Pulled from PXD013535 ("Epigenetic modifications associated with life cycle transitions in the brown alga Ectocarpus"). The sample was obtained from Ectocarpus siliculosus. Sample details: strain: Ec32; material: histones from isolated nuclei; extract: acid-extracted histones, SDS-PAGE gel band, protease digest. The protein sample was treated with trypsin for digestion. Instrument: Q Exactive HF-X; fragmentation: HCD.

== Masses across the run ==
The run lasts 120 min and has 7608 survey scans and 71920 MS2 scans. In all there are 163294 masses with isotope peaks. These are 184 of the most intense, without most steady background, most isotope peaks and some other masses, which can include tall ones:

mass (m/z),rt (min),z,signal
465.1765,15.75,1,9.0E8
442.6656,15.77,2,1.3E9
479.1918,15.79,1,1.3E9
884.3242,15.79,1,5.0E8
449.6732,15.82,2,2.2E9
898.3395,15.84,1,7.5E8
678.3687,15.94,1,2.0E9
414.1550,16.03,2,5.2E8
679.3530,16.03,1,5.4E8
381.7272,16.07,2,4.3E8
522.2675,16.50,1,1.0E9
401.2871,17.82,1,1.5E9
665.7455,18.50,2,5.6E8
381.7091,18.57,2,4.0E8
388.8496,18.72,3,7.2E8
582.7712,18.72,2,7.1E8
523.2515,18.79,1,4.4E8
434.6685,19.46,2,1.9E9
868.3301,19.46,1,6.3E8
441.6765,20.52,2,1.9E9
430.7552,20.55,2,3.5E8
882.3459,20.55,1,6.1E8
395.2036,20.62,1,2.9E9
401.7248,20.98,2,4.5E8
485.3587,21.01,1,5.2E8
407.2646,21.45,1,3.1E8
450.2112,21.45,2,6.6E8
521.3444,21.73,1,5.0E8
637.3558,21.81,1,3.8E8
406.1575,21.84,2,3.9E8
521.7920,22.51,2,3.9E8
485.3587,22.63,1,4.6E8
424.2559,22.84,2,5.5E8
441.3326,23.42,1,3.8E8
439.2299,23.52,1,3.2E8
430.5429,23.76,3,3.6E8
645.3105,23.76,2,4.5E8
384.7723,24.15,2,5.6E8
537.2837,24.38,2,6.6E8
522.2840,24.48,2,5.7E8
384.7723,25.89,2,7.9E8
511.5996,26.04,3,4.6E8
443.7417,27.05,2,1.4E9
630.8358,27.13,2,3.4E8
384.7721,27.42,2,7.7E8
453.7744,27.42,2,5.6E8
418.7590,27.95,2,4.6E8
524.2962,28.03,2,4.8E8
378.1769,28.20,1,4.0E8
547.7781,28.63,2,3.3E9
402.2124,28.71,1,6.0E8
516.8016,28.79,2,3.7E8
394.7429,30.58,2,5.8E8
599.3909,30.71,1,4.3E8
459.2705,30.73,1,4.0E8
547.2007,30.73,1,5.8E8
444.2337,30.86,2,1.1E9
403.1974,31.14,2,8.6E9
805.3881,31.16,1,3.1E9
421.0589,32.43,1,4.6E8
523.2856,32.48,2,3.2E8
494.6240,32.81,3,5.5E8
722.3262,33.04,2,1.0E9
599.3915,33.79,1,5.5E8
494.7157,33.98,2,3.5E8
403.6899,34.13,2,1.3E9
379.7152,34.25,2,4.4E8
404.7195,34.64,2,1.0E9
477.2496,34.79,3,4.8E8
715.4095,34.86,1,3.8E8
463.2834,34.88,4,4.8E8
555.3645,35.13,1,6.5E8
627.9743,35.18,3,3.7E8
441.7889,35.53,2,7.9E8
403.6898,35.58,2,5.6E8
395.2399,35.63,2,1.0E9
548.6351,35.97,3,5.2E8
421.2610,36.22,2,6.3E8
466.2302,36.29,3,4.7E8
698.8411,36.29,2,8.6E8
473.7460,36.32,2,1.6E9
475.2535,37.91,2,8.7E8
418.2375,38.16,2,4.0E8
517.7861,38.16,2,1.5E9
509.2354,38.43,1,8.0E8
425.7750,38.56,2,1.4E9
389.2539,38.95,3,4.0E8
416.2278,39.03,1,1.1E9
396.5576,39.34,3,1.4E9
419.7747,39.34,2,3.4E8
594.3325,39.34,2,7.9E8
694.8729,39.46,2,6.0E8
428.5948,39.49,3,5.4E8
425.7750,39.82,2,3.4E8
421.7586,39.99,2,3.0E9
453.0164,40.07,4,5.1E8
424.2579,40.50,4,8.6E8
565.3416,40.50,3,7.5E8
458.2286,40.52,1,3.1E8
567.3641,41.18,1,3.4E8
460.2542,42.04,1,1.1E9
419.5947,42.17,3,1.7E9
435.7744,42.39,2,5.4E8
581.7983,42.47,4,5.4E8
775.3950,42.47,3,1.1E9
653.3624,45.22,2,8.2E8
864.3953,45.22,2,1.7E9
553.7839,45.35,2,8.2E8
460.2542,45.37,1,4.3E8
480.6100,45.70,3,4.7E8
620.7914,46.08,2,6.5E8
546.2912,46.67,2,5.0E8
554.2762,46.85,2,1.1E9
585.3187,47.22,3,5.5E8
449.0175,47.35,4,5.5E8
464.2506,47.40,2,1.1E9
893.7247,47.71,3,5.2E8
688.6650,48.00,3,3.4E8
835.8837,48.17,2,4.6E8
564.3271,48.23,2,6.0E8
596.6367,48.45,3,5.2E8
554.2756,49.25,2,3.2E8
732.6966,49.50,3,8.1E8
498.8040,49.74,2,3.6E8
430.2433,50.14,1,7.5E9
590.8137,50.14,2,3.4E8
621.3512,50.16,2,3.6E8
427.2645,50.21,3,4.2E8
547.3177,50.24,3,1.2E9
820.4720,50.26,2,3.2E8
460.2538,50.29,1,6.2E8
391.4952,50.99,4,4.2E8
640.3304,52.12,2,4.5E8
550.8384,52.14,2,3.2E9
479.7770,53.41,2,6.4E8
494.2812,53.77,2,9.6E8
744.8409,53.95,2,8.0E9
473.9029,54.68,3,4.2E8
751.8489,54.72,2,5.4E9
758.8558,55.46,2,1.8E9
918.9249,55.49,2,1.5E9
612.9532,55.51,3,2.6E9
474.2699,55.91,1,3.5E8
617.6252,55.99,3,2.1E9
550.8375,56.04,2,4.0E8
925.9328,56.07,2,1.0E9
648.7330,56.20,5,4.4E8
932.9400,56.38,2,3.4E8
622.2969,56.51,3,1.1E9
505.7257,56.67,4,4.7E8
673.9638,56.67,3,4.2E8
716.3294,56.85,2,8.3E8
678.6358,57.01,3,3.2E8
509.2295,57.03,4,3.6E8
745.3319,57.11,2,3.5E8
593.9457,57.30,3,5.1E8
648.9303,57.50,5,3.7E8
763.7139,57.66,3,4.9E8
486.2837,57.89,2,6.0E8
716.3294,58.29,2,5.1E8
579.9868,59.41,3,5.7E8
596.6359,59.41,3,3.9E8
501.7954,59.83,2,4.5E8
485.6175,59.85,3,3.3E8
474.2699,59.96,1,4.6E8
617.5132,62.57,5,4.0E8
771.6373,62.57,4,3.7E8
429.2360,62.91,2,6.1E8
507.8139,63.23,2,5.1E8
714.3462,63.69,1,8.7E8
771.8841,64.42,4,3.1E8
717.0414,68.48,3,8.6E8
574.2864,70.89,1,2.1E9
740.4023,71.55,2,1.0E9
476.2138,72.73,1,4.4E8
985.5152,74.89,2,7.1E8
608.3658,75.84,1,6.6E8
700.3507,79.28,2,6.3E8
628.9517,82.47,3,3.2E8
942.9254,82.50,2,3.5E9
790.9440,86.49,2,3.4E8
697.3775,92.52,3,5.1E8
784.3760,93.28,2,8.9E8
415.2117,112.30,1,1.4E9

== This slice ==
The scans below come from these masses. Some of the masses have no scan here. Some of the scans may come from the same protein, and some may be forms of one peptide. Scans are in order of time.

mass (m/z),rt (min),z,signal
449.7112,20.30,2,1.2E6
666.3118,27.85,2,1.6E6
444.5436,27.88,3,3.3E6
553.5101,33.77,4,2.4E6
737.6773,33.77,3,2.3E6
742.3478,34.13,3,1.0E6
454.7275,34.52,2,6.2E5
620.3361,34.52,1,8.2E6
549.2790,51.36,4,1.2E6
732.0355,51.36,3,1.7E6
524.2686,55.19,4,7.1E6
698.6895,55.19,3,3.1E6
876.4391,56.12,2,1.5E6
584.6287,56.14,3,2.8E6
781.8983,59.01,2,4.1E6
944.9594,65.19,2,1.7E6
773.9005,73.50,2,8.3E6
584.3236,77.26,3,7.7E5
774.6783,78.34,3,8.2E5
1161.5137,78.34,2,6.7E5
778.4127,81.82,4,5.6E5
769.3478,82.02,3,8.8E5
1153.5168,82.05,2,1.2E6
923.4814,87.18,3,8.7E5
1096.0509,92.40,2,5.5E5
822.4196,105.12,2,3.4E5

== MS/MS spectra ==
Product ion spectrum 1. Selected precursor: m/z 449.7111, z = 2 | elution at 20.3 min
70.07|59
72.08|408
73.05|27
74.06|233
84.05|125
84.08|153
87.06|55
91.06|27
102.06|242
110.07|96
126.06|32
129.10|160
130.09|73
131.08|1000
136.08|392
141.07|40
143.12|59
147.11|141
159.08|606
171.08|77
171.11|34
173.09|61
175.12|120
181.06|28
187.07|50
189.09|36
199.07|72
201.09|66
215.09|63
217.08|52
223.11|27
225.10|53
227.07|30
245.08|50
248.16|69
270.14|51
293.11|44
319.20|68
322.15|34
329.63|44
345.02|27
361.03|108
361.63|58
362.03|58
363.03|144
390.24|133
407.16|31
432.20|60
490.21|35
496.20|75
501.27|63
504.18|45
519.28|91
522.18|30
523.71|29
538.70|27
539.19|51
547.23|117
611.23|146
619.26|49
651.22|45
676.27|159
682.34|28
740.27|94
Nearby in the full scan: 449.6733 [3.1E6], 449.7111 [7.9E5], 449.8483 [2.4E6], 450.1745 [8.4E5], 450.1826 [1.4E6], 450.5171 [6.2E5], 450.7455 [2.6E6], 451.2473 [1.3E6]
Assignments:
* 147.11 = y1+
* 248.16 = y2+
* 319.20 = y3+
* 390.24 = y4+
* 519.28 = y5+
* 682.34 = y6+
* 217.08 = b2+
* 129.10 = y1-H2O+
* 130.09 = y1-NH3+
* 501.27 = y5-H2O+
* 199.07 = b2-H2O+
* 102.06 = a1+
* 189.09 = a2+
* 74.06 = immonium T
* 84.05 = immonium E-H2O
* 84.08 = immonium K-NH3
* 136.08 = immonium Y
Possible peptides:
1. ESYEAATK | 99%

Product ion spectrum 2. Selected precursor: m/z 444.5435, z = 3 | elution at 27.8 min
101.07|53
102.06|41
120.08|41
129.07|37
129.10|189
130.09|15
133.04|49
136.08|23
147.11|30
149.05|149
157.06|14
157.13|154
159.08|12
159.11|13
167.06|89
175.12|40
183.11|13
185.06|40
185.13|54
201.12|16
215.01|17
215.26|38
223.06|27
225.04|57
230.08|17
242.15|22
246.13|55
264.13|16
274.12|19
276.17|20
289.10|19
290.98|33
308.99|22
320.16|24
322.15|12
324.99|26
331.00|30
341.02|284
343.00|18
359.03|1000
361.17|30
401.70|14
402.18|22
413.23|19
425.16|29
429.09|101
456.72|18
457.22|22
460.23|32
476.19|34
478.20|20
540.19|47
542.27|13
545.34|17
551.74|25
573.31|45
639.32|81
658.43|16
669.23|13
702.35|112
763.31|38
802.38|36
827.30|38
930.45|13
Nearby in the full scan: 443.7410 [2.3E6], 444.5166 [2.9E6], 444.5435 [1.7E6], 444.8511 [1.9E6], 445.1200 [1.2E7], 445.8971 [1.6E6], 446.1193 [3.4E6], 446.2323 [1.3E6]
Assignments:
* 175.12 = y1+
* 276.17 = y2+
* 413.23 = y3+
* 542.27 = y4+
* 639.32 = y5+
* 320.16 = y5++
* 802.38 = y6+
* 401.70 = y6++
* 930.45 = y7+
* 129.07 = b2+
* 289.10 = b3+
* 402.18 = b4+
* 456.72 = y7-H2O++
* 457.22 = y7-NH3++
* 101.07 = a2+
* 102.06 = immonium E
* 133.04 = immonium C(cam)
* 136.08 = immonium Y
Possible peptides:
1. GAC(cam)LQYPEHTR | 90%

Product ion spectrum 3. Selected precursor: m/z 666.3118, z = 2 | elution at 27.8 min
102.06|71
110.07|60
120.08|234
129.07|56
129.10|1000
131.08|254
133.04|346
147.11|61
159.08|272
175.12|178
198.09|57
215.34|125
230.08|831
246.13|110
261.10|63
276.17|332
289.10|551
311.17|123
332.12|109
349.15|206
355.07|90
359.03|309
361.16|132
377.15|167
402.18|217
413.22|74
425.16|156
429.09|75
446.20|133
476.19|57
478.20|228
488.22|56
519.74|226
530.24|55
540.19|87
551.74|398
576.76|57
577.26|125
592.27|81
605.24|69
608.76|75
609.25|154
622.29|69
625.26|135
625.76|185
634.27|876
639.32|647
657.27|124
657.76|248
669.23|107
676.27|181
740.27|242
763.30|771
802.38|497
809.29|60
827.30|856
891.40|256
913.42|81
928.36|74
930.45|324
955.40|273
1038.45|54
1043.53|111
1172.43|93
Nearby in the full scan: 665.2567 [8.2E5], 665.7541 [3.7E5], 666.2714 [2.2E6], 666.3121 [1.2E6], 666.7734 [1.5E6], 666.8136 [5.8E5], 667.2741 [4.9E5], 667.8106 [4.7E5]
The same neutral mass as scan 2, at another charge and at about the same time. Shared peaks include scan 2's b3+, b4+, y1+, y2+, y3+, y5+, y6+ and y7+.
Assignments:
* 175.12 = y1+
* 276.17 = y2+
* 413.22 = y3+
* 639.32 = y5+
* 802.38 = y6+
* 930.45 = y7+
* 1043.53 = y8+
* 129.07 = b2+
* 289.10 = b3+
* 402.18 = b4+
* 530.24 = b5+
* 622.29 = y5-NH3+
* 913.42 = y7-NH3+
* 676.27 = b6-NH3+
* 1038.45 = b9-H2O+
* 261.10 = a3+
* 102.06 = immonium E
* 110.07 = immonium H
* 133.04 = immonium C(cam)
Possible peptides:
1. GAC(cam)LQYPEHTR | 99%

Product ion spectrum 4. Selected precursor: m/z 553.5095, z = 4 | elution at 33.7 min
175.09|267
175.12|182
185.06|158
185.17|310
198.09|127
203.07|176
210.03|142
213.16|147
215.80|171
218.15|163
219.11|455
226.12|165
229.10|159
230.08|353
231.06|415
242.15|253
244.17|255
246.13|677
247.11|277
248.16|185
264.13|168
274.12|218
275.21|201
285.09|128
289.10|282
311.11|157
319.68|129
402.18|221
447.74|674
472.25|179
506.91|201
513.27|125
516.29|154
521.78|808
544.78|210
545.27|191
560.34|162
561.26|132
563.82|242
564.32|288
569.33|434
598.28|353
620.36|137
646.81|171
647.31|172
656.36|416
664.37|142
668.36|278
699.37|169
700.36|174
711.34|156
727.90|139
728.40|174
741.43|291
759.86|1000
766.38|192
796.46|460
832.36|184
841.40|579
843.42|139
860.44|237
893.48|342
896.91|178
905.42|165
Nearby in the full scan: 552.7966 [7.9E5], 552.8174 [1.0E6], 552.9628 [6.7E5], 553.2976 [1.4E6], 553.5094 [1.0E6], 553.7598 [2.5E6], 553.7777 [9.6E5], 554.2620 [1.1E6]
Relative to scan 2, the neutral mass is about 879.40 Da heavier. Recurring here: that scan's b3+ and b4+. Shifted by that mass, divided by the ion's charge: scan 2's y5++ to 759.86 (y13++ here), y6++ to 841.40 (y14++ here).
Assignments:
* 248.16 = y2+
* 646.81 = y11++
* 711.34 = y12++
* 759.86 = y13++
* 506.91 = y13+++
* 841.40 = y14++
* 561.26 = y14+++
* 905.42 = y15++
* 289.10 = b3+
* 402.18 = b4+
* 896.91 = y15-NH3++
* 647.31 = y11++ isotope
Possible peptides:
1. GAC(cam)LQYPEHTRESYEAATK | 90%

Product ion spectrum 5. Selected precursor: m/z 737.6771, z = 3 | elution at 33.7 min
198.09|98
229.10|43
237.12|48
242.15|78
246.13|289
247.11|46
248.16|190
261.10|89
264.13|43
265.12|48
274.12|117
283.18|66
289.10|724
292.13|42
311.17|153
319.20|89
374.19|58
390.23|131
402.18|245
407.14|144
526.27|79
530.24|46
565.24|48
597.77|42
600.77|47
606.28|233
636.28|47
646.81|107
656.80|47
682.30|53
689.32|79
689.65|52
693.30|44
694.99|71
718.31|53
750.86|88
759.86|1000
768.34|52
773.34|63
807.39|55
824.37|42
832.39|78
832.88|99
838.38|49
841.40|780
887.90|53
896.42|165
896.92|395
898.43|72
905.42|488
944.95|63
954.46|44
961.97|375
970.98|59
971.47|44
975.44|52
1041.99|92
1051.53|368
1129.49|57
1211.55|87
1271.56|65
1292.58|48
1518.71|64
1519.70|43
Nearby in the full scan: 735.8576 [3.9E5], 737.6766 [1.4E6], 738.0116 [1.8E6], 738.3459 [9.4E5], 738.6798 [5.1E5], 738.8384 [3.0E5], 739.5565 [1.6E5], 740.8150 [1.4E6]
Same neutral mass as scan 4, at another charge and at about the same time. Shared peaks include scan 4's b3+, b4+, y2+, y11++, y13++, y14++ and y15++.
Assignments:
* 248.16 = y2+
* 319.20 = y3+
* 390.23 = y4+
* 898.43 = y8+
* 646.81 = y11++
* 1518.71 = y13+
* 759.86 = y13++
* 841.40 = y14++
* 905.42 = y15++
* 961.97 = y16++
* 1041.99 = y17++
* 694.99 = y17+++
* 289.10 = b3+
* 402.18 = b4+
* 530.24 = b5+
* 693.30 = b6+
* 750.86 = y13-H2O++
* 832.39 = y14-H2O++
* 832.88 = y14-NH3++
* 896.42 = y15-H2O++
* 896.92 = y15-NH3++
* 773.34 = b7-NH3+
* 261.10 = a3+
* 374.19 = a4+
* 242.15 = internal LQ
* 246.13 = internal C(cam)L-CO
* 264.13 = internal QY-CO
* 274.12 = internal C(cam)L
* 292.13 = internal QY
* 565.24 = internal C(cam)LQY
Possible peptides:
1. GAC(cam)LQYPEHTRESYEAATK | 99%

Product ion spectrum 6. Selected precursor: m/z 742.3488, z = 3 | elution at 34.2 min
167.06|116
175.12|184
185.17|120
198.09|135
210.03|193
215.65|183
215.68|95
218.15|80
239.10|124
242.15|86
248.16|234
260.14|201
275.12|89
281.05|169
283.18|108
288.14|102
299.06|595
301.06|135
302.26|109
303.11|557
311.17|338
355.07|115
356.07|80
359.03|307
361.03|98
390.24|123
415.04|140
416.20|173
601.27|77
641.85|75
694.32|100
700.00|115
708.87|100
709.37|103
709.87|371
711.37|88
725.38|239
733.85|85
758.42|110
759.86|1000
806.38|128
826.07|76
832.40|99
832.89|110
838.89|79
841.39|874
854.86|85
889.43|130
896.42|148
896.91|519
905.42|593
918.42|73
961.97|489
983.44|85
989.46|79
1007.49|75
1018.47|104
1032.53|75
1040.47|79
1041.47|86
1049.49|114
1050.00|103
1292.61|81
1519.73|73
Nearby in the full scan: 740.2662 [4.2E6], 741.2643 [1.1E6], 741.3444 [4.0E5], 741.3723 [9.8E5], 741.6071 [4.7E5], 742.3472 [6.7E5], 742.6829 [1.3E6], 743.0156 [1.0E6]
Assignments:
* 248.16 = y2+
* 390.24 = y4+
* 260.14 = y5++
* 1292.61 = y11+
* 759.86 = y13++
* 841.39 = y14++
* 905.42 = y15++
* 961.97 = y16++
* 303.11 = b3+
* 416.20 = b4+
* 832.89 = y14-NH3++
* 896.42 = y15-H2O++
* 896.91 = y15-NH3++
* 1040.47 = y17-NH3++
* 275.12 = a3+
* 242.15 = internal LQ
* 288.14 = internal C(pam)L
Possible peptides:
1. GAC(pam)LQYPEHTRESYEAATK | 40%

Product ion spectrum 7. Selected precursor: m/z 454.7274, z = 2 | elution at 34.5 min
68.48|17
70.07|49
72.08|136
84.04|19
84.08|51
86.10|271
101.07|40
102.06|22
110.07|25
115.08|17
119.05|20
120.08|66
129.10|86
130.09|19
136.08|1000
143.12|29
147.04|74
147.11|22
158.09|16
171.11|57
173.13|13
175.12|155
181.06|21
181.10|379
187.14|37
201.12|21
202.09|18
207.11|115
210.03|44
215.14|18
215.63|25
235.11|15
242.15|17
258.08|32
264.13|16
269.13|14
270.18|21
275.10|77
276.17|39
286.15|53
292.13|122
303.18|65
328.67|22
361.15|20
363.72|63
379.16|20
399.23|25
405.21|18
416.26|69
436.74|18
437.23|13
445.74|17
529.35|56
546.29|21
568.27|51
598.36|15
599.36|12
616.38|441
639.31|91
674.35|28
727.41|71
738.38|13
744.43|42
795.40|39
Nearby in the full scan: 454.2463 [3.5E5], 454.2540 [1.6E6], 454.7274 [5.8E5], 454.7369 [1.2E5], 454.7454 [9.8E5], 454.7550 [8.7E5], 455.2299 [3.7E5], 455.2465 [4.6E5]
Assignments:
* 175.12 = y1+
* 546.29 = y4+
* 674.35 = y5+
* 235.11 = b2+
* 158.09 = y1-NH3+
* 286.15 = y2-H2O+
* 399.23 = y3-H2O+
* 328.67 = y5-H2O++
* 207.11 = a2+
* 84.04 = immonium E-H2O
* 86.10 = immonium L/I
* 101.07 = immonium Q
* 102.06 = immonium E
* 120.08 = immonium F
Possible peptides:
1. SFQELER | 75%
Apparently also in the isolation window: LGVAYETR, 2+, precursor 454.75. Ions: b2+ 171.11, b3+ 270.18, y2+ 276.17, y3+ 405.21, y4+ 568.27, y5+ 639.31, y6+ 738.38, y7+ 795.40

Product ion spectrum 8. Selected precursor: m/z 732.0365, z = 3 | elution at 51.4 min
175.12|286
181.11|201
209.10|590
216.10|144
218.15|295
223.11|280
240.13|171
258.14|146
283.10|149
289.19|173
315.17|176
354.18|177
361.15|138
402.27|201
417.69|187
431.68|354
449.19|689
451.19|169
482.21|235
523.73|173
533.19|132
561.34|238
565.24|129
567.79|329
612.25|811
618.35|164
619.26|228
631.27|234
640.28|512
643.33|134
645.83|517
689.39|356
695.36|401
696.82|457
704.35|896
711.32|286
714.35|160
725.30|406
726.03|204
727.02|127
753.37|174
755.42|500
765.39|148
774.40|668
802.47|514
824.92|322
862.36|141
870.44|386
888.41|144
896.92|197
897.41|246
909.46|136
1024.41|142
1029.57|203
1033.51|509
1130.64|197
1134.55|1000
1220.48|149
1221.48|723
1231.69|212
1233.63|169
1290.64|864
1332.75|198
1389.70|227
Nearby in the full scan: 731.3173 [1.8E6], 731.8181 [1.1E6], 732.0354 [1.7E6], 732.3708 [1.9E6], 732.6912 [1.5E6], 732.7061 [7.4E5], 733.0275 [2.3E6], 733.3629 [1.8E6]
Assignments:
* 218.15 = y2+
* 289.19 = y3+
* 402.27 = y4+
* 689.39 = y7+
* 802.47 = y8+
* 1130.64 = y11+
* 1231.69 = y12+
* 1332.75 = y13+
* 209.10 = b2+
* 725.30 = b6+
* 862.36 = b7+
* 431.68 = b7++
* 482.21 = b8++
* 640.28 = b11++
* 696.82 = b12++
* 753.37 = b13++
* 896.92 = b16++
* 523.73 = b9-H2O++
* 631.27 = b11-H2O++
* 888.41 = b16-NH3++
* 181.11 = a2+
* 726.03 = parent-H2O+++
* 897.41 = b16++ isotope
Possible peptides:
1. HAQC(cam)DLHTTTNILATDLAAK | 99%
Apparently also in the isolation window: YSQGNVSAVGVTYDGHTALTR, 3+, precursor 732.69. Ions: y1+ 175.12, y5+ 561.34, y7+ 755.42, y8+ 870.44, y9+ 1033.51, y10+ 1134.55, y11+ 1233.63, y12+ 1290.64, y13+ 1389.70

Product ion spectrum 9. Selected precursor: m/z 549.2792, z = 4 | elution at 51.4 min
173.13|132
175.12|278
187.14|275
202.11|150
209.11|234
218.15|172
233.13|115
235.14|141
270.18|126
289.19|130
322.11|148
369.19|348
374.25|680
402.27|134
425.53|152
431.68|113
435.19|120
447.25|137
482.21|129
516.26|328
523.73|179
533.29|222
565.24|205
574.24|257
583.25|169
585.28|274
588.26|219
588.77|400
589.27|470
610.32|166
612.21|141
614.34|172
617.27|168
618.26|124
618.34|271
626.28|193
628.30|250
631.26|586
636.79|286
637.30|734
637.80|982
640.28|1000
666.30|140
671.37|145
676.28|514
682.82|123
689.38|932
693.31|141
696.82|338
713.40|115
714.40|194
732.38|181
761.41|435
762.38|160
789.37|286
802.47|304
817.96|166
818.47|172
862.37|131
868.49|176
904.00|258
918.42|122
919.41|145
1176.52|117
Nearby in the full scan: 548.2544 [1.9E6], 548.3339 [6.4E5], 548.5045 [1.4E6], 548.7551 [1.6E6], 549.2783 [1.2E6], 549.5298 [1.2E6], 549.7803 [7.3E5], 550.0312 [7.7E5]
Same neutral mass as scan 8, at another charge and at about the same time. Recurring here: that scan's b8++, b11++, b12++, y2+, y3+, y4+, y7+ and y8+.
Assignments:
* 218.15 = y2+
* 289.19 = y3+
* 402.27 = y4+
* 618.34 = y6+
* 689.38 = y7+
* 802.47 = y8+
* 209.11 = b2+
* 612.21 = b5+
* 862.37 = b7+
* 431.68 = b7++
* 482.21 = b8++
* 583.25 = b10++
* 640.28 = b11++
* 696.82 = b12++
* 671.37 = y7-H2O+
* 523.73 = b9-H2O++
* 631.26 = b11-H2O++
Possible peptides:
1. HAQC(cam)DLHTTTNILATDLAAK | 99%

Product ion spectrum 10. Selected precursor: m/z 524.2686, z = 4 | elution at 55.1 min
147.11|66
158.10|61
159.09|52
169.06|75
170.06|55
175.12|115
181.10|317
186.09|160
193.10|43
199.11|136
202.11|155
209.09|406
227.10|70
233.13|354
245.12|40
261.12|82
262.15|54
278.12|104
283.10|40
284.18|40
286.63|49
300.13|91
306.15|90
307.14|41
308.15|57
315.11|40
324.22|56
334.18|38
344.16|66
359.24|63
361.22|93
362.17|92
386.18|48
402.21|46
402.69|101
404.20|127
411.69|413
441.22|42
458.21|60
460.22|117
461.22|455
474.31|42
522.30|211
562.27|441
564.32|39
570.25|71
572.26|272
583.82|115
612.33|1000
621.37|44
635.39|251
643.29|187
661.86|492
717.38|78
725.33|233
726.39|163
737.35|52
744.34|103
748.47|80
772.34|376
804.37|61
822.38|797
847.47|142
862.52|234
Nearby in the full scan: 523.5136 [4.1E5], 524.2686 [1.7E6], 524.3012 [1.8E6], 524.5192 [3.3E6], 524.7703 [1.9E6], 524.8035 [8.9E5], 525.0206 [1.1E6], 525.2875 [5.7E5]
Assignments:
* 175.12 = y1+
* 262.15 = y2+
* 361.22 = y3+
* 621.37 = y5+
* 847.47 = y7+
* 583.82 = y9++
* 612.33 = y10++
* 661.86 = y11++
* 726.39 = y12++
* 572.26 = b4+
* 286.63 = b4++
* 643.29 = b5+
* 772.34 = b6+
* 737.35 = b12++
* 158.10 = y1-NH3+
* 245.12 = y2-NH3+
* 717.38 = y12-H2O++
* 278.12 = b4-NH3++
* 744.34 = a6+
* 386.18 = internal RND
* 159.09 = immonium W
Possible peptides:
1. WRNDAEVGYRPEFLVSR | 99%

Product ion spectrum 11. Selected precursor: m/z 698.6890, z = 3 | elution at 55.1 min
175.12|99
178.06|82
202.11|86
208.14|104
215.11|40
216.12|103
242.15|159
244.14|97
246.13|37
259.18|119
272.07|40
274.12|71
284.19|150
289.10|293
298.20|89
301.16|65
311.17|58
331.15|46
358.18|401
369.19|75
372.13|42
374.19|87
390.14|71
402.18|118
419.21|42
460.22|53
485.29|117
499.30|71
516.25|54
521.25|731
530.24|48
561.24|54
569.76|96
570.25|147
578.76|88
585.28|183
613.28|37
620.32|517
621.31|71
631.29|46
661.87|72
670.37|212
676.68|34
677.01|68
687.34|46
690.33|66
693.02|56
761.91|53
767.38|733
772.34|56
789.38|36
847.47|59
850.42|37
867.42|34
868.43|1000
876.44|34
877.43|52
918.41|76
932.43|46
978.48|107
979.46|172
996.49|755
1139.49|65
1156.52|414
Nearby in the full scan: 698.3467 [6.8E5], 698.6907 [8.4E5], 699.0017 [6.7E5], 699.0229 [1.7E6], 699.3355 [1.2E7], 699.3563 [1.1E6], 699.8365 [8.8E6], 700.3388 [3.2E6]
Same neutral mass as scan 10, at another charge and at about the same time. The peaks in common include scan 10's b6+, y1+, y7+ and y11++.
Assignments:
* 175.12 = y1+
* 847.47 = y7+
* 661.87 = y11++
* 761.91 = y13++
* 876.44 = y15++
* 772.34 = b6+
* 867.42 = b14++
* 244.14 = y2-H2O+
* 693.02 = parent-NH3+++
Possible peptides:
1. WRNDAEVGYRPEFLVSR | 90%

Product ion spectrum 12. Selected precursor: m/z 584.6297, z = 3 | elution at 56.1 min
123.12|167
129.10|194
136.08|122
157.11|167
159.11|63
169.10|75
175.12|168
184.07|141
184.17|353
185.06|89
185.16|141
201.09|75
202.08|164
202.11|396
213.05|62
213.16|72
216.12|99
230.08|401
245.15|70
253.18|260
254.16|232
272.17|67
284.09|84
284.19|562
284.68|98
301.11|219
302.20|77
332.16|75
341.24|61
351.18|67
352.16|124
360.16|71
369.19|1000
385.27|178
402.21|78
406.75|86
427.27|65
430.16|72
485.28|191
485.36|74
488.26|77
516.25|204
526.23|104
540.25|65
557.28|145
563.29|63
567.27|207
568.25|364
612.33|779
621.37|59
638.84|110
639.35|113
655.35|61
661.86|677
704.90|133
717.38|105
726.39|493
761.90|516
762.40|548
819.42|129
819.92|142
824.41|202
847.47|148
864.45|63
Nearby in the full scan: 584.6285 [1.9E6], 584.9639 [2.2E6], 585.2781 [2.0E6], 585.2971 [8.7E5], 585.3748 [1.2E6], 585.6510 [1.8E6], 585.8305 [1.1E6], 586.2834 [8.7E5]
Compared with scan 11, this peptide measures about 342.18 Da lighter. Recurring here: that scan's y1+, y7+, y11++ and y13++. Moved by the same mass: that scan's b6+ to 430.16 (b4+ here).
Assignments:
* 175.12 = y1+
* 621.37 = y5+
* 847.47 = y7+
* 612.33 = y10++
* 661.86 = y11++
* 726.39 = y12++
* 761.90 = y13++
* 819.42 = y14++
* 230.08 = b2+
* 301.11 = b3+
* 430.16 = b4+
* 157.11 = y1-H2O+
* 717.38 = y12-H2O++
* 213.05 = b2-NH3+
* 284.09 = b3-NH3+
* 202.08 = a2+
* 136.08 = immonium Y
* 762.40 = y13++ isotope
* 819.92 = y14++ isotope
Possible peptides:
1. NDAEVGYRPEFLVSR | 99%

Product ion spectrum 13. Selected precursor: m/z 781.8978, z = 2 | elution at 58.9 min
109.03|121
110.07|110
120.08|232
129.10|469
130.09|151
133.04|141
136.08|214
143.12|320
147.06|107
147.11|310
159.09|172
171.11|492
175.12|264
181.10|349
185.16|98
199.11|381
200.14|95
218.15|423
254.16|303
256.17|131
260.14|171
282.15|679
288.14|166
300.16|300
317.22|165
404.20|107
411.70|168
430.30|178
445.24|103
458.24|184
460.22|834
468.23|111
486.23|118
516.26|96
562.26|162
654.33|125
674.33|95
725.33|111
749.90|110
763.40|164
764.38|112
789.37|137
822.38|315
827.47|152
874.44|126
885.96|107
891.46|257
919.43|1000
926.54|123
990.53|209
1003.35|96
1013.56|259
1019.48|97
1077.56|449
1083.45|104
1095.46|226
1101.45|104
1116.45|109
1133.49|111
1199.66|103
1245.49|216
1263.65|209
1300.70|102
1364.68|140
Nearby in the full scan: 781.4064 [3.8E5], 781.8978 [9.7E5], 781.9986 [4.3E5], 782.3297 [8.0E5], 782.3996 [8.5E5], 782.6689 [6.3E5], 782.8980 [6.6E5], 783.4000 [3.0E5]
Assignments:
* 147.11 = y1+
* 218.15 = y2+
* 317.22 = y3+
* 430.30 = y4+
* 763.40 = y7+
* 891.46 = y8+
* 990.53 = y9+
* 1077.56 = y10+
* 1364.68 = y12+
* 199.11 = b2+
* 300.16 = b3+
* 486.23 = b4+
* 1133.49 = b10+
* 129.10 = y1-H2O+
* 130.09 = y1-NH3+
* 200.14 = y2-H2O+
* 827.47 = y8-CH4SO+
* 874.44 = y8-NH3+
* 1013.56 = y10-CH4SO+
* 1300.70 = y12-CH4SO+
* 674.33 = y12-NH3++
* 181.10 = b2-H2O+
* 282.15 = b3-H2O+
* 468.23 = b4-H2O+
* 654.33 = b6-H2O+
* 171.11 = a2+
* 749.90 = parent-CH4SO++
* 260.14 = internal TW-CO
* 288.14 = internal TW
* 159.09 = immonium W
Possible peptides:
1. PTTWSVQM(ox)ADLVAK | 99%

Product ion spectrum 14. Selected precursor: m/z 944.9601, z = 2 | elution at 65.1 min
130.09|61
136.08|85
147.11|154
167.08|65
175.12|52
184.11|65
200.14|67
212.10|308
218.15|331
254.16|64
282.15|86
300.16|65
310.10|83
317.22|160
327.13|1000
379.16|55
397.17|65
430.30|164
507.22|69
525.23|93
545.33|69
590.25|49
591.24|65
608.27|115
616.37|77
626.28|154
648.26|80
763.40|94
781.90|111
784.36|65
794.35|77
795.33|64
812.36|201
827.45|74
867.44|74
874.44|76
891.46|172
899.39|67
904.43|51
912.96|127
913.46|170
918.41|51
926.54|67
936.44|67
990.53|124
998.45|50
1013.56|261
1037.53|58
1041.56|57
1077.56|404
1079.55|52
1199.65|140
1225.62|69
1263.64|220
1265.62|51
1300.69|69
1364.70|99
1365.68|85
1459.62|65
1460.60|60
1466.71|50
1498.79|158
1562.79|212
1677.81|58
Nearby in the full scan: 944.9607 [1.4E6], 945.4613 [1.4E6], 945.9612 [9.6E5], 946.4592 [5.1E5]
Compared with scan 13, the neutral mass is about 326.12 Da heavier. The peaks in common include scan 13's y2+, y3+, y4+, y7+, y8+, y9+, y10+ and y12+. Shifted by that mass: that scan's b2+ to 525.23 (b5+ here), b3+ to 626.28 (b6+ here), b4+ to 812.36 (b7+ here), b10+ to 1459.62 (b13+ here).
Assignments:
* 147.11 = y1+
* 218.15 = y2+
* 317.22 = y3+
* 430.30 = y4+
* 545.33 = y5+
* 616.37 = y6+
* 763.40 = y7+
* 891.46 = y8+
* 990.53 = y9+
* 1077.56 = y10+
* 1263.64 = y11+
* 1364.70 = y12+
* 1562.79 = y14+
* 781.90 = y14++
* 1677.81 = y15+
* 212.10 = b2+
* 327.13 = b3+
* 525.23 = b5+
* 626.28 = b6+
* 812.36 = b7+
* 899.39 = b8+
* 998.45 = b9+
* 1459.62 = b13+
* 130.09 = y1-NH3+
* 200.14 = y2-H2O+
* 874.44 = y8-NH3+
* 1013.56 = y10-CH4SO+
* 1199.65 = y11-CH4SO+
* 1300.69 = y12-CH4SO+
* 1498.79 = y14-CH4SO+
* 310.10 = b3-NH3+
* 507.22 = b5-H2O+
* 608.27 = b6-H2O+
* 794.35 = b7-H2O+
* 795.33 = b7-NH3+
* 184.11 = a2+
* 784.36 = a7+
* 912.96 = parent-CH4SO++
* 936.44 = parent-NH3++
* 282.15 = internal PTT-H2O
* 300.16 = internal PTT
* 913.46 = parent-CH4SO++ isotope
Possible peptides:
1. PNDPTTWSVQM(ox)ADLVAK | 99%

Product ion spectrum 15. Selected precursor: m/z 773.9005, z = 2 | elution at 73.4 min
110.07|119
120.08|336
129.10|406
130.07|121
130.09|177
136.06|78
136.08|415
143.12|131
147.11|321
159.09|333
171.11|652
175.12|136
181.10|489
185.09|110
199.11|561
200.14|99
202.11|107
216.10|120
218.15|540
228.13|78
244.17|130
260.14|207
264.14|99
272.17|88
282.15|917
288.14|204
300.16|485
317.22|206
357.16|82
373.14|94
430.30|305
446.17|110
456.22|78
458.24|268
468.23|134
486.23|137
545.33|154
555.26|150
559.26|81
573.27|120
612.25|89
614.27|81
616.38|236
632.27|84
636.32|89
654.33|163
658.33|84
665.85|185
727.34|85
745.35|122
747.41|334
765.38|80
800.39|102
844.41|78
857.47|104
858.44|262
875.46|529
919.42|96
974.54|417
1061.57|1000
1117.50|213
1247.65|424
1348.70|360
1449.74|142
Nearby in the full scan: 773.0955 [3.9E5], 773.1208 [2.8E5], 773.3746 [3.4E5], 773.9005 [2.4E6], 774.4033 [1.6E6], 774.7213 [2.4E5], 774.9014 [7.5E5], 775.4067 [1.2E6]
Compared with scan 13, this peptide measures about 15.99 Da lighter. The peaks in common include that scan's b2+, b3+, b4+, y1+, y2+, y3+ and y4+. Shifted by that mass: that scan's b10+ to 1117.50, y7+ to 747.41, y8+ to 875.46, y9+ to 974.54, y10+ to 1061.57.
Assignments:
* 147.11 = y1+
* 218.15 = y2+
* 317.22 = y3+
* 430.30 = y4+
* 545.33 = y5+
* 747.41 = y7+
* 875.46 = y8+
* 974.54 = y9+
* 1061.57 = y10+
* 1247.65 = y11+
* 1348.70 = y12+
* 1449.74 = y13+
* 199.11 = b2+
* 300.16 = b3+
* 486.23 = b4+
* 573.27 = b5+
* 800.39 = b7+
* 1117.50 = b10+
* 129.10 = y1-H2O+
* 130.09 = y1-NH3+
* 200.14 = y2-H2O+
* 858.44 = y8-NH3+
* 665.85 = y12-H2O++
* 181.10 = b2-H2O+
* 282.15 = b3-H2O+
* 468.23 = b4-H2O+
* 555.26 = b5-H2O+
* 654.33 = b6-H2O+
* 171.11 = a2+
* 458.24 = a4+
* 228.13 = internal VQ
* 260.14 = internal TW-CO
* 288.14 = internal TW
* 446.17 = internal QMAD
* 159.09 = immonium W
Possible peptides:
1. PTTWSVQMADLVAK | 99%

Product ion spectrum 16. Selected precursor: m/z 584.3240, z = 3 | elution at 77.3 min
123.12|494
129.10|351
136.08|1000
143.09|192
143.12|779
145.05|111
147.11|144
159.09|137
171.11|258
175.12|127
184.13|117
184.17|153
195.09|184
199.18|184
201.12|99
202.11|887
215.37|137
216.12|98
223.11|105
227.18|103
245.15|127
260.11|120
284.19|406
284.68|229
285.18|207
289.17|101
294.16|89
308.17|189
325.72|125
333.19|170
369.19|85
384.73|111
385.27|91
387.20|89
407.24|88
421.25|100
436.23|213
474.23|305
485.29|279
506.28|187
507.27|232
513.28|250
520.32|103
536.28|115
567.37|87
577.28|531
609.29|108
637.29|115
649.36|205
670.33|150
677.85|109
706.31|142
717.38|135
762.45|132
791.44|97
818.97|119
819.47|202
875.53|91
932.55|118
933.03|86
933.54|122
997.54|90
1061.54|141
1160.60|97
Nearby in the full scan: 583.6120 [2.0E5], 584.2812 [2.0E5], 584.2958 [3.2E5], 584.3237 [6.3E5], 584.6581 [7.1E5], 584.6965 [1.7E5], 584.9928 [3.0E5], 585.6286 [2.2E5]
Assignments:
* 147.11 = y1+
* 333.19 = y2+
* 577.28 = y4+
* 1061.54 = y8+
* 1160.60 = y9+
* 677.85 = y11++
* 171.11 = b2+
* 819.47 = b8+
* 932.55 = b9+
* 129.10 = y1-H2O+
* 513.28 = y4-CH4SO+
* 997.54 = y8-CH4SO+
* 143.12 = a2+
* 294.16 = internal GHV
* 308.17 = internal LGH
* 407.24 = internal LGHV
* 421.25 = internal ILGH
* 159.09 = immonium W
Possible peptides:
1. GLILGHVELLEPM(ox)WK | 99%

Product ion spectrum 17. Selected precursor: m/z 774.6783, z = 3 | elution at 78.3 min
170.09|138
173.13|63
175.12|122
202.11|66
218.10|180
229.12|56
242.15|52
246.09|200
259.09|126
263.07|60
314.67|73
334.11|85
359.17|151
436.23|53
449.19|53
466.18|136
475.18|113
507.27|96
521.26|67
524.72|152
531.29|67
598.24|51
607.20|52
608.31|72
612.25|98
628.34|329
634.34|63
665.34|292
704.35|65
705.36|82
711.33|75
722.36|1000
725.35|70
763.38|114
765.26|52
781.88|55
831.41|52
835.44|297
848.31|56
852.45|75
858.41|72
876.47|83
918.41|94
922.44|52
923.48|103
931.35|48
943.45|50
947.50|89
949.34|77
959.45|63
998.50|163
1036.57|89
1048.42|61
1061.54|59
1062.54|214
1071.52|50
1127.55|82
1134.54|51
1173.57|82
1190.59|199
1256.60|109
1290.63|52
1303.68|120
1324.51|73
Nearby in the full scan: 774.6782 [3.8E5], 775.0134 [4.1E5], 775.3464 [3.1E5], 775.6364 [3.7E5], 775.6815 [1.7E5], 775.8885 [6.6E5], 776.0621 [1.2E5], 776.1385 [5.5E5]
Assignments:
* 175.12 = y1+
* 436.23 = y3+
* 507.27 = y4+
* 608.31 = y5+
* 665.34 = y6+
* 722.36 = y7+
* 835.44 = y8+
* 998.50 = y9+
* 1127.55 = y10+
* 1256.60 = y11+
* 858.41 = y16++
* 263.07 = b2+
* 334.11 = b3+
* 607.20 = b6+
* 765.26 = b8+
* 1324.51 = b13+
* 704.35 = y7-H2O+
* 848.31 = b9-H2O+
* 949.34 = b10-H2O+
* 1048.42 = b11-H2O+
* 229.12 = internal VE
* 259.09 = internal EE
Possible peptides:
1. M(ox)DASDASATTVEEYLGGTANFR | 99%

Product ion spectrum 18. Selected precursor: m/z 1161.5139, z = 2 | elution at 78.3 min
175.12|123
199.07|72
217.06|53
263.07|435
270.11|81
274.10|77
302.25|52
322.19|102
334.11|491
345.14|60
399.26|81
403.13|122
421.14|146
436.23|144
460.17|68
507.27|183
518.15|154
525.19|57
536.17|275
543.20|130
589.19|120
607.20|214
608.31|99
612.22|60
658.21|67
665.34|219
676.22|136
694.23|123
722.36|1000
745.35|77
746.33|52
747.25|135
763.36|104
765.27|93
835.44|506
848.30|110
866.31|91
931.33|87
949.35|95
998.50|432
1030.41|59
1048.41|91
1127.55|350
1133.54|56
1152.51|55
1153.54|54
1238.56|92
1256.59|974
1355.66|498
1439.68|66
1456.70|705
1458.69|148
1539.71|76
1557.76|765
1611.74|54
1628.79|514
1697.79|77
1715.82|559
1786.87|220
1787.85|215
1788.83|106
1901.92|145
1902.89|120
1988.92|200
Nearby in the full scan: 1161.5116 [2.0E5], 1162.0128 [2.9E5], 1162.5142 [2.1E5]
Same neutral mass as scan 17, in a different charge state and at about the same time. The peaks in common include scan 17's y4+, y5+, y6+, y7+, y8+, y9+, y10+ and y11+.
Assignments:
* 175.12 = y1+
* 322.19 = y2+
* 436.23 = y3+
* 507.27 = y4+
* 608.31 = y5+
* 665.34 = y6+
* 722.36 = y7+
* 835.44 = y8+
* 998.50 = y9+
* 1127.55 = y10+
* 1256.59 = y11+
* 1355.66 = y12+
* 1456.70 = y13+
* 1557.76 = y14+
* 1628.79 = y15+
* 1715.82 = y16+
* 1786.87 = y17+
* 1988.92 = y19+
* 263.07 = b2+
* 334.11 = b3+
* 421.14 = b4+
* 536.17 = b5+
* 607.20 = b6+
* 694.23 = b7+
* 765.27 = b8+
* 866.31 = b9+
* 1439.68 = y13-NH3+
* 199.07 = b2-CH4SO+
* 270.11 = b3-CH4SO+
* 403.13 = b4-H2O+
* 518.15 = b5-H2O+
* 543.20 = b6-CH4SO+
* 589.19 = b6-H2O+
* 676.22 = b7-H2O+
* 949.35 = b10-H2O+
* 1048.41 = b11-H2O+
* 1152.51 = parent-H2O++
* 274.10 = internal DAS
* 345.14 = internal ASDA
Possible peptides:
1. M(ox)DASDASATTVEEYLGGTANFR | 99%

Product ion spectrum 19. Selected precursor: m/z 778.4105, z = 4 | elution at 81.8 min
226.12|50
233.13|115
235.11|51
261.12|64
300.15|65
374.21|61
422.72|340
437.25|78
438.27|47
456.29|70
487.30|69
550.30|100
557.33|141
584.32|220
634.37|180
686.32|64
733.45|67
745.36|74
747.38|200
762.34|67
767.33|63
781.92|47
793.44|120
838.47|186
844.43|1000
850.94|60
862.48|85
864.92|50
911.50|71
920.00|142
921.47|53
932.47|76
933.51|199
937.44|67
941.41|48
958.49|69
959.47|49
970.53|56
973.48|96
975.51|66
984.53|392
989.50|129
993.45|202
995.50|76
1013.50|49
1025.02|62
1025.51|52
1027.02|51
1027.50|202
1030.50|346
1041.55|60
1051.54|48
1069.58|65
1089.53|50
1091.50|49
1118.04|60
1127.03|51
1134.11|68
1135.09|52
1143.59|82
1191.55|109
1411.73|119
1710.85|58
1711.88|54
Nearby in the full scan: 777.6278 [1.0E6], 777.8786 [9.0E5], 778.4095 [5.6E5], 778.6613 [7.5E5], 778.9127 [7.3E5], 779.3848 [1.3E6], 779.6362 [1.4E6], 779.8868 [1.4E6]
Assignments:
* 437.25 = y3+
* 584.32 = y4+
* 747.38 = y5+
* 844.43 = y6+
* 422.72 = y6++
* 973.48 = y7+
* 1030.50 = y8+
* 1143.59 = y9+
* 456.29 = b4+
* 557.33 = b5+
* 911.50 = b8+
* 781.92 = b14++
* 838.47 = b15++
* 920.00 = b16++
* 984.53 = b17++
* 1069.58 = b19++
* 1134.11 = b20++
* 438.27 = b4-H2O+
* 975.51 = b17-H2O++
* 226.12 = internal PQ
* 233.13 = internal PY-CO
* 261.12 = internal PY
* 300.15 = internal ELG
Possible peptides:
1. VDKLTPQEVGLRPELYELGEPYFYVR | 99%
Apparently also in the isolation window: GFHGVGPDLGEANYDWRNPVAEVFIARQ, 4+, precursor 779.39. Ions: y3+ 374.21, y5+ 634.37, y7+ 862.48, y8+ 933.51

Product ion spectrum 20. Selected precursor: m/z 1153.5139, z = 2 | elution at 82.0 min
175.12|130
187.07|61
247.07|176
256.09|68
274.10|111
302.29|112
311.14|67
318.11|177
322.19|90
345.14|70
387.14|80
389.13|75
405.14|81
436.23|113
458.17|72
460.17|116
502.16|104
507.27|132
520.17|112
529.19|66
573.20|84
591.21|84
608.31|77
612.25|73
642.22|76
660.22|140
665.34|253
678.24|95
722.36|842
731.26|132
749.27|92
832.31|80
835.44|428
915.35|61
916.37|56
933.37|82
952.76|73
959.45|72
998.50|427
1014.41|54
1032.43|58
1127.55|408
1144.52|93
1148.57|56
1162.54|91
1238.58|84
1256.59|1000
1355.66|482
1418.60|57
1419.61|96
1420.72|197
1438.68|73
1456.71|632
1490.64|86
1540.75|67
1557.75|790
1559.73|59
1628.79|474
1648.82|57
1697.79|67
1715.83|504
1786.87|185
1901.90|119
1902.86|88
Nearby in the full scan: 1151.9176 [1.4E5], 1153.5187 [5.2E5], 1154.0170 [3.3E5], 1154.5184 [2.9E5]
Compared with scan 17, the neutral mass is about 16.00 Da lighter. The peaks in common include scan 17's y4+, y5+, y6+, y7+, y8+, y9+, y10+ and y11+. Shifted by that mass: scan 17's b2+ to 247.07, b3+ to 318.11, b6+ to 591.21, b8+ to 749.27.
Assignments:
* 175.12 = y1+
* 322.19 = y2+
* 436.23 = y3+
* 507.27 = y4+
* 608.31 = y5+
* 665.34 = y6+
* 722.36 = y7+
* 835.44 = y8+
* 998.50 = y9+
* 1127.55 = y10+
* 1256.59 = y11+
* 1355.66 = y12+
* 1456.71 = y13+
* 1557.75 = y14+
* 1628.79 = y15+
* 1715.83 = y16+
* 1786.87 = y17+
* 1901.90 = y18+
* 247.07 = b2+
* 318.11 = b3+
* 405.14 = b4+
* 520.17 = b5+
* 591.21 = b6+
* 678.24 = b7+
* 749.27 = b8+
* 1238.58 = y11-H2O+
* 1438.68 = y13-H2O+
* 1697.79 = y16-H2O+
* 387.14 = b4-H2O+
* 502.16 = b5-H2O+
* 573.20 = b6-H2O+
* 660.22 = b7-H2O+
* 731.26 = b8-H2O+
* 832.31 = b9-H2O+
* 933.37 = b10-H2O+
* 1032.43 = b11-H2O+
* 1144.52 = parent-H2O++
* 187.07 = internal DA
* 256.09 = internal DAS-H2O
* 274.10 = internal DAS
* 345.14 = internal ASDA
* 389.13 = internal DASD
Possible peptides:
1. MDASDASATTVEEYLGGTANFR | 99%

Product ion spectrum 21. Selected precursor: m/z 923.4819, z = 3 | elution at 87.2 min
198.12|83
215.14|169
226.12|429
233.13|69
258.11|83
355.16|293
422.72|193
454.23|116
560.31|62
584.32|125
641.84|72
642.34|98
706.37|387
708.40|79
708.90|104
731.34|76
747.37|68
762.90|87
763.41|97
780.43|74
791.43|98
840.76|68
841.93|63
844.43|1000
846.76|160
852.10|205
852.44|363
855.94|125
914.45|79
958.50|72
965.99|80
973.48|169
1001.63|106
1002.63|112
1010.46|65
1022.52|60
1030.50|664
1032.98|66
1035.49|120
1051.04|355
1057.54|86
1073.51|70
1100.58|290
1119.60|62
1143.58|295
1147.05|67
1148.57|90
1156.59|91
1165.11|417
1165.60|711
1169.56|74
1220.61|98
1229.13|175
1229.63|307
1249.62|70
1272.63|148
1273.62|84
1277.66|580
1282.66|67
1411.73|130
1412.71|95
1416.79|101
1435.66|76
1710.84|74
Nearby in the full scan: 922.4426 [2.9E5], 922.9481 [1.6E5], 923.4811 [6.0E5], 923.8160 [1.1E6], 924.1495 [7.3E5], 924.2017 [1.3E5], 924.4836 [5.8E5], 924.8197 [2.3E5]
Against scan 19, this peptide measures about 342.19 Da lighter. The peaks in common include that scan's y4+, y5+, y6+, y6++, y7+, y8+ and y9+. Shifted by that mass: scan 19's b5+ to 215.14 (b2+ here).
Assignments:
* 584.32 = y4+
* 747.37 = y5+
* 844.43 = y6+
* 422.72 = y6++
* 973.48 = y7+
* 1030.50 = y8+
* 1143.58 = y9+
* 1272.63 = y10+
* 965.99 = y15++
* 1022.52 = y16++
* 1051.04 = y17++
* 1100.58 = y18++
* 1165.11 = y19++
* 1229.13 = y20++
* 1277.66 = y21++
* 852.10 = y21+++
* 215.14 = b2+
* 1156.59 = y19-NH3++
* 1220.61 = y20-NH3++
* 198.12 = internal PQ-CO
* 226.12 = internal PQ
* 258.11 = internal QE
* 355.16 = internal PQE
* 454.23 = internal PQEV
* 852.44 = y21+++ isotope
* 1165.60 = y19++ isotope
* 1229.63 = y20++ isotope
Possible peptides:
1. LTPQEVGLRPELYELGEPYFYVR | 99%

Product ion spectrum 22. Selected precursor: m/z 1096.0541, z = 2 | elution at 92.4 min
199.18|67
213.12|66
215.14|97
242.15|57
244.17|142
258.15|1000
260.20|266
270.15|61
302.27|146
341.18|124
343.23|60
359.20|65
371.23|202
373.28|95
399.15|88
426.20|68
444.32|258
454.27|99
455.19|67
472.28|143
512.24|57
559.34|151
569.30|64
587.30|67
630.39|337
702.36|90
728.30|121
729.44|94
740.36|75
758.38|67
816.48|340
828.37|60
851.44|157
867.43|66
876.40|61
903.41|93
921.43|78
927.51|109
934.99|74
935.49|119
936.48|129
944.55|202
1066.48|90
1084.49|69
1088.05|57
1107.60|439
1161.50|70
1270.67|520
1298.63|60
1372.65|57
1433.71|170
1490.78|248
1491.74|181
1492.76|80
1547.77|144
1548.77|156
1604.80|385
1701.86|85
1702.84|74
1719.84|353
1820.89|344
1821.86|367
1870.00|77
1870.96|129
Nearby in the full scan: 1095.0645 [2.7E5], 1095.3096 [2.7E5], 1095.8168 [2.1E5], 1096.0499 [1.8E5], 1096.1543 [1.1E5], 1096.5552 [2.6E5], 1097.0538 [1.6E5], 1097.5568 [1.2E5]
Assignments:
* 260.20 = y2+
* 373.28 = y3+
* 444.32 = y4+
* 559.34 = y5+
* 630.39 = y6+
* 729.44 = y7+
* 816.48 = y8+
* 944.55 = y9+
* 1107.60 = y10+
* 1270.67 = y11+
* 1433.71 = y12+
* 1490.78 = y13+
* 1547.77 = y14+
* 1604.80 = y15+
* 1719.84 = y16+
* 1820.89 = y17+
* 258.15 = b3+
* 371.23 = b4+
* 472.28 = b5+
* 587.30 = b6+
* 758.38 = b9+
* 921.43 = b10+
* 1084.49 = b11+
* 927.51 = y9-NH3+
* 454.27 = b5-H2O+
* 569.30 = b6-H2O+
* 740.36 = b9-H2O+
* 903.41 = b10-H2O+
* 1066.48 = b11-H2O+
* 343.23 = a4+
* 215.14 = internal LT
* 455.19 = internal YYQ
* 1548.77 = y14+ isotope
Possible peptides:
1. SGLLTDGGGYYYQSVADAILK | 99%

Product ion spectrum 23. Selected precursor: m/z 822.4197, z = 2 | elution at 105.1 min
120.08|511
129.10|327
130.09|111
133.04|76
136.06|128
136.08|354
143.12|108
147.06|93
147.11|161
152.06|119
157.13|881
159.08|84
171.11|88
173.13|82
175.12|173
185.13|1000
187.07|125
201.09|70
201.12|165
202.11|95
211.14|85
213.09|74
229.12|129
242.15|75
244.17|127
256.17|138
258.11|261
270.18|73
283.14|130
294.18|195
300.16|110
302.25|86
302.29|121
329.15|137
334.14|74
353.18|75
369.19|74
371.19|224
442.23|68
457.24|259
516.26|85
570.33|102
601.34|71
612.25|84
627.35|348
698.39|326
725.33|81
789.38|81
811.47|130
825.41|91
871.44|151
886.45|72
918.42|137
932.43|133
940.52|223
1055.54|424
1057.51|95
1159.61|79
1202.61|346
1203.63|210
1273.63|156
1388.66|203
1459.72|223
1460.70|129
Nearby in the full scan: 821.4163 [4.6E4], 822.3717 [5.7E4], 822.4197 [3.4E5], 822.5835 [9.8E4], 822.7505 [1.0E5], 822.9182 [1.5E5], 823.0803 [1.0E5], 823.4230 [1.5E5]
Assignments:
* 147.11 = y1+
* 294.18 = y2+
* 457.24 = y3+
* 570.33 = y4+
* 627.35 = y5+
* 698.39 = y6+
* 811.47 = y7+
* 940.52 = y8+
* 1055.54 = y9+
* 1202.61 = y10+
* 1273.63 = y11+
* 1388.66 = y12+
* 1459.72 = y13+
* 185.13 = b2+
* 256.17 = b3+
* 371.19 = b4+
* 442.23 = b5+
* 129.10 = y1-H2O+
* 130.09 = y1-NH3+
* 353.18 = b4-H2O+
* 157.13 = a2+
* 143.12 = internal GL-CO
* 159.08 = internal AD-CO
* 171.11 = internal GL
* 187.07 = internal AD
* 242.15 = internal LAG
* 258.11 = internal ADA
* 300.16 = internal LAD
* 334.14 = internal DAF
* 120.08 = immonium F
* 136.08 = immonium Y
Possible peptides:
1. ALADAFDELAGLYFK | 99%

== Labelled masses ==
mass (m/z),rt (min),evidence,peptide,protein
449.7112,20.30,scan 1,ESYEAATK,glycerophosphodiester phosphodiesterase (D8LEK2)
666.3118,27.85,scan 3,GAC(cam)LQYPEHTR,glycerophosphodiester phosphodiesterase (D8LEK2)
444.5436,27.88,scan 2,GAC(cam)LQYPEHTR,glycerophosphodiester phosphodiesterase (D8LEK2)
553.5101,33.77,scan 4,GAC(cam)LQYPEHTRESYEAATK,glycerophosphodiester phosphodiesterase (D8LEK2)
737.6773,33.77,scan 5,GAC(cam)LQYPEHTRESYEAATK,glycerophosphodiester phosphodiesterase (D8LEK2)
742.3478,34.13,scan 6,GAC(pam)LQYPEHTRESYEAATK (only a guess),"glycerophosphodiester phosphodiesterase (D8LEK2), if the peptide is right"
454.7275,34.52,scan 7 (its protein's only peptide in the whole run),SFQELER (uncertain),"GOLD domain-containing protein (D7FKV3), if the peptide is right (rests on one peptide)"
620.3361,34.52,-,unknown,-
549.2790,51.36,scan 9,HAQC(cam)DLHTTTNILATDLAAK,glycerophosphodiester phosphodiesterase (D8LEK2)
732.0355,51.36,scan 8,HAQC(cam)DLHTTTNILATDLAAK,glycerophosphodiester phosphodiesterase (D8LEK2)
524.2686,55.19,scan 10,WRNDAEVGYRPEFLVSR,glycerophosphodiester phosphodiesterase (D8LEK2)
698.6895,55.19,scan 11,WRNDAEVGYRPEFLVSR,glycerophosphodiester phosphodiesterase (D8LEK2)
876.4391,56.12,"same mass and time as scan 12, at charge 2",NDAEVGYRPEFLVSR,glycerophosphodiester phosphodiesterase (D8LEK2)
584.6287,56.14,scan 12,NDAEVGYRPEFLVSR,glycerophosphodiester phosphodiesterase (D8LEK2)
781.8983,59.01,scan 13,PTTWSVQM(ox)ADLVAK,glycerophosphodiester phosphodiesterase (D8LEK2)
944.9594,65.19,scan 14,PNDPTTWSVQM(ox)ADLVAK,glycerophosphodiester phosphodiesterase (D8LEK2)
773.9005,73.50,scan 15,PTTWSVQMADLVAK,glycerophosphodiester phosphodiesterase (D8LEK2)
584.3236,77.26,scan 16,GLILGHVELLEPM(ox)WK,Uncharacterized protein (D7FYW2)
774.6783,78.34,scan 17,M(ox)DASDASATTVEEYLGGTANFR,glycerophosphodiester phosphodiesterase (D8LEK2)
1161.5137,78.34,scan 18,M(ox)DASDASATTVEEYLGGTANFR,glycerophosphodiester phosphodiesterase (D8LEK2)
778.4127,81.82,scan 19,VDKLTPQEVGLRPELYELGEPYFYVR,Uncharacterized protein (D7FYW2)
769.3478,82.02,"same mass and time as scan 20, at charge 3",MDASDASATTVEEYLGGTANFR,glycerophosphodiester phosphodiesterase (D8LEK2)
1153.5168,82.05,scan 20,MDASDASATTVEEYLGGTANFR,glycerophosphodiester phosphodiesterase (D8LEK2)
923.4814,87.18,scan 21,LTPQEVGLRPELYELGEPYFYVR,Uncharacterized protein (D7FYW2)
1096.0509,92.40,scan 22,SGLLTDGGGYYYQSVADAILK,glycerophosphodiester phosphodiesterase (D8LEK2)
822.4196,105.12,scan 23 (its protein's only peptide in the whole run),ALADAFDELAGLYFK,Crossover junction endonuclease MUS81-like HHH domain-containing protein (D7G694) (rests on one peptide)

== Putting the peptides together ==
- Scans 1, 2, 3, 4, 5, 8, 9, 10, 11, 12, 13, 14, 15, 17, 18, 20 and 22: 10 peptides of glycerophosphodiester phosphodiesterase (Esi_0132_0008, D8LEK2). These scans cover residues 30-46, 74-92, 114-133, 170-191, 296-312 and 356-376 of its 416 residues. Scan 6 may belong here too.
- Scans 16, 19 and 21: 3 peptides of Uncharacterized protein (Esi_0035_0114, D7FYW2). These scans cover residues 132-146 and 186-211 of its 255 residues.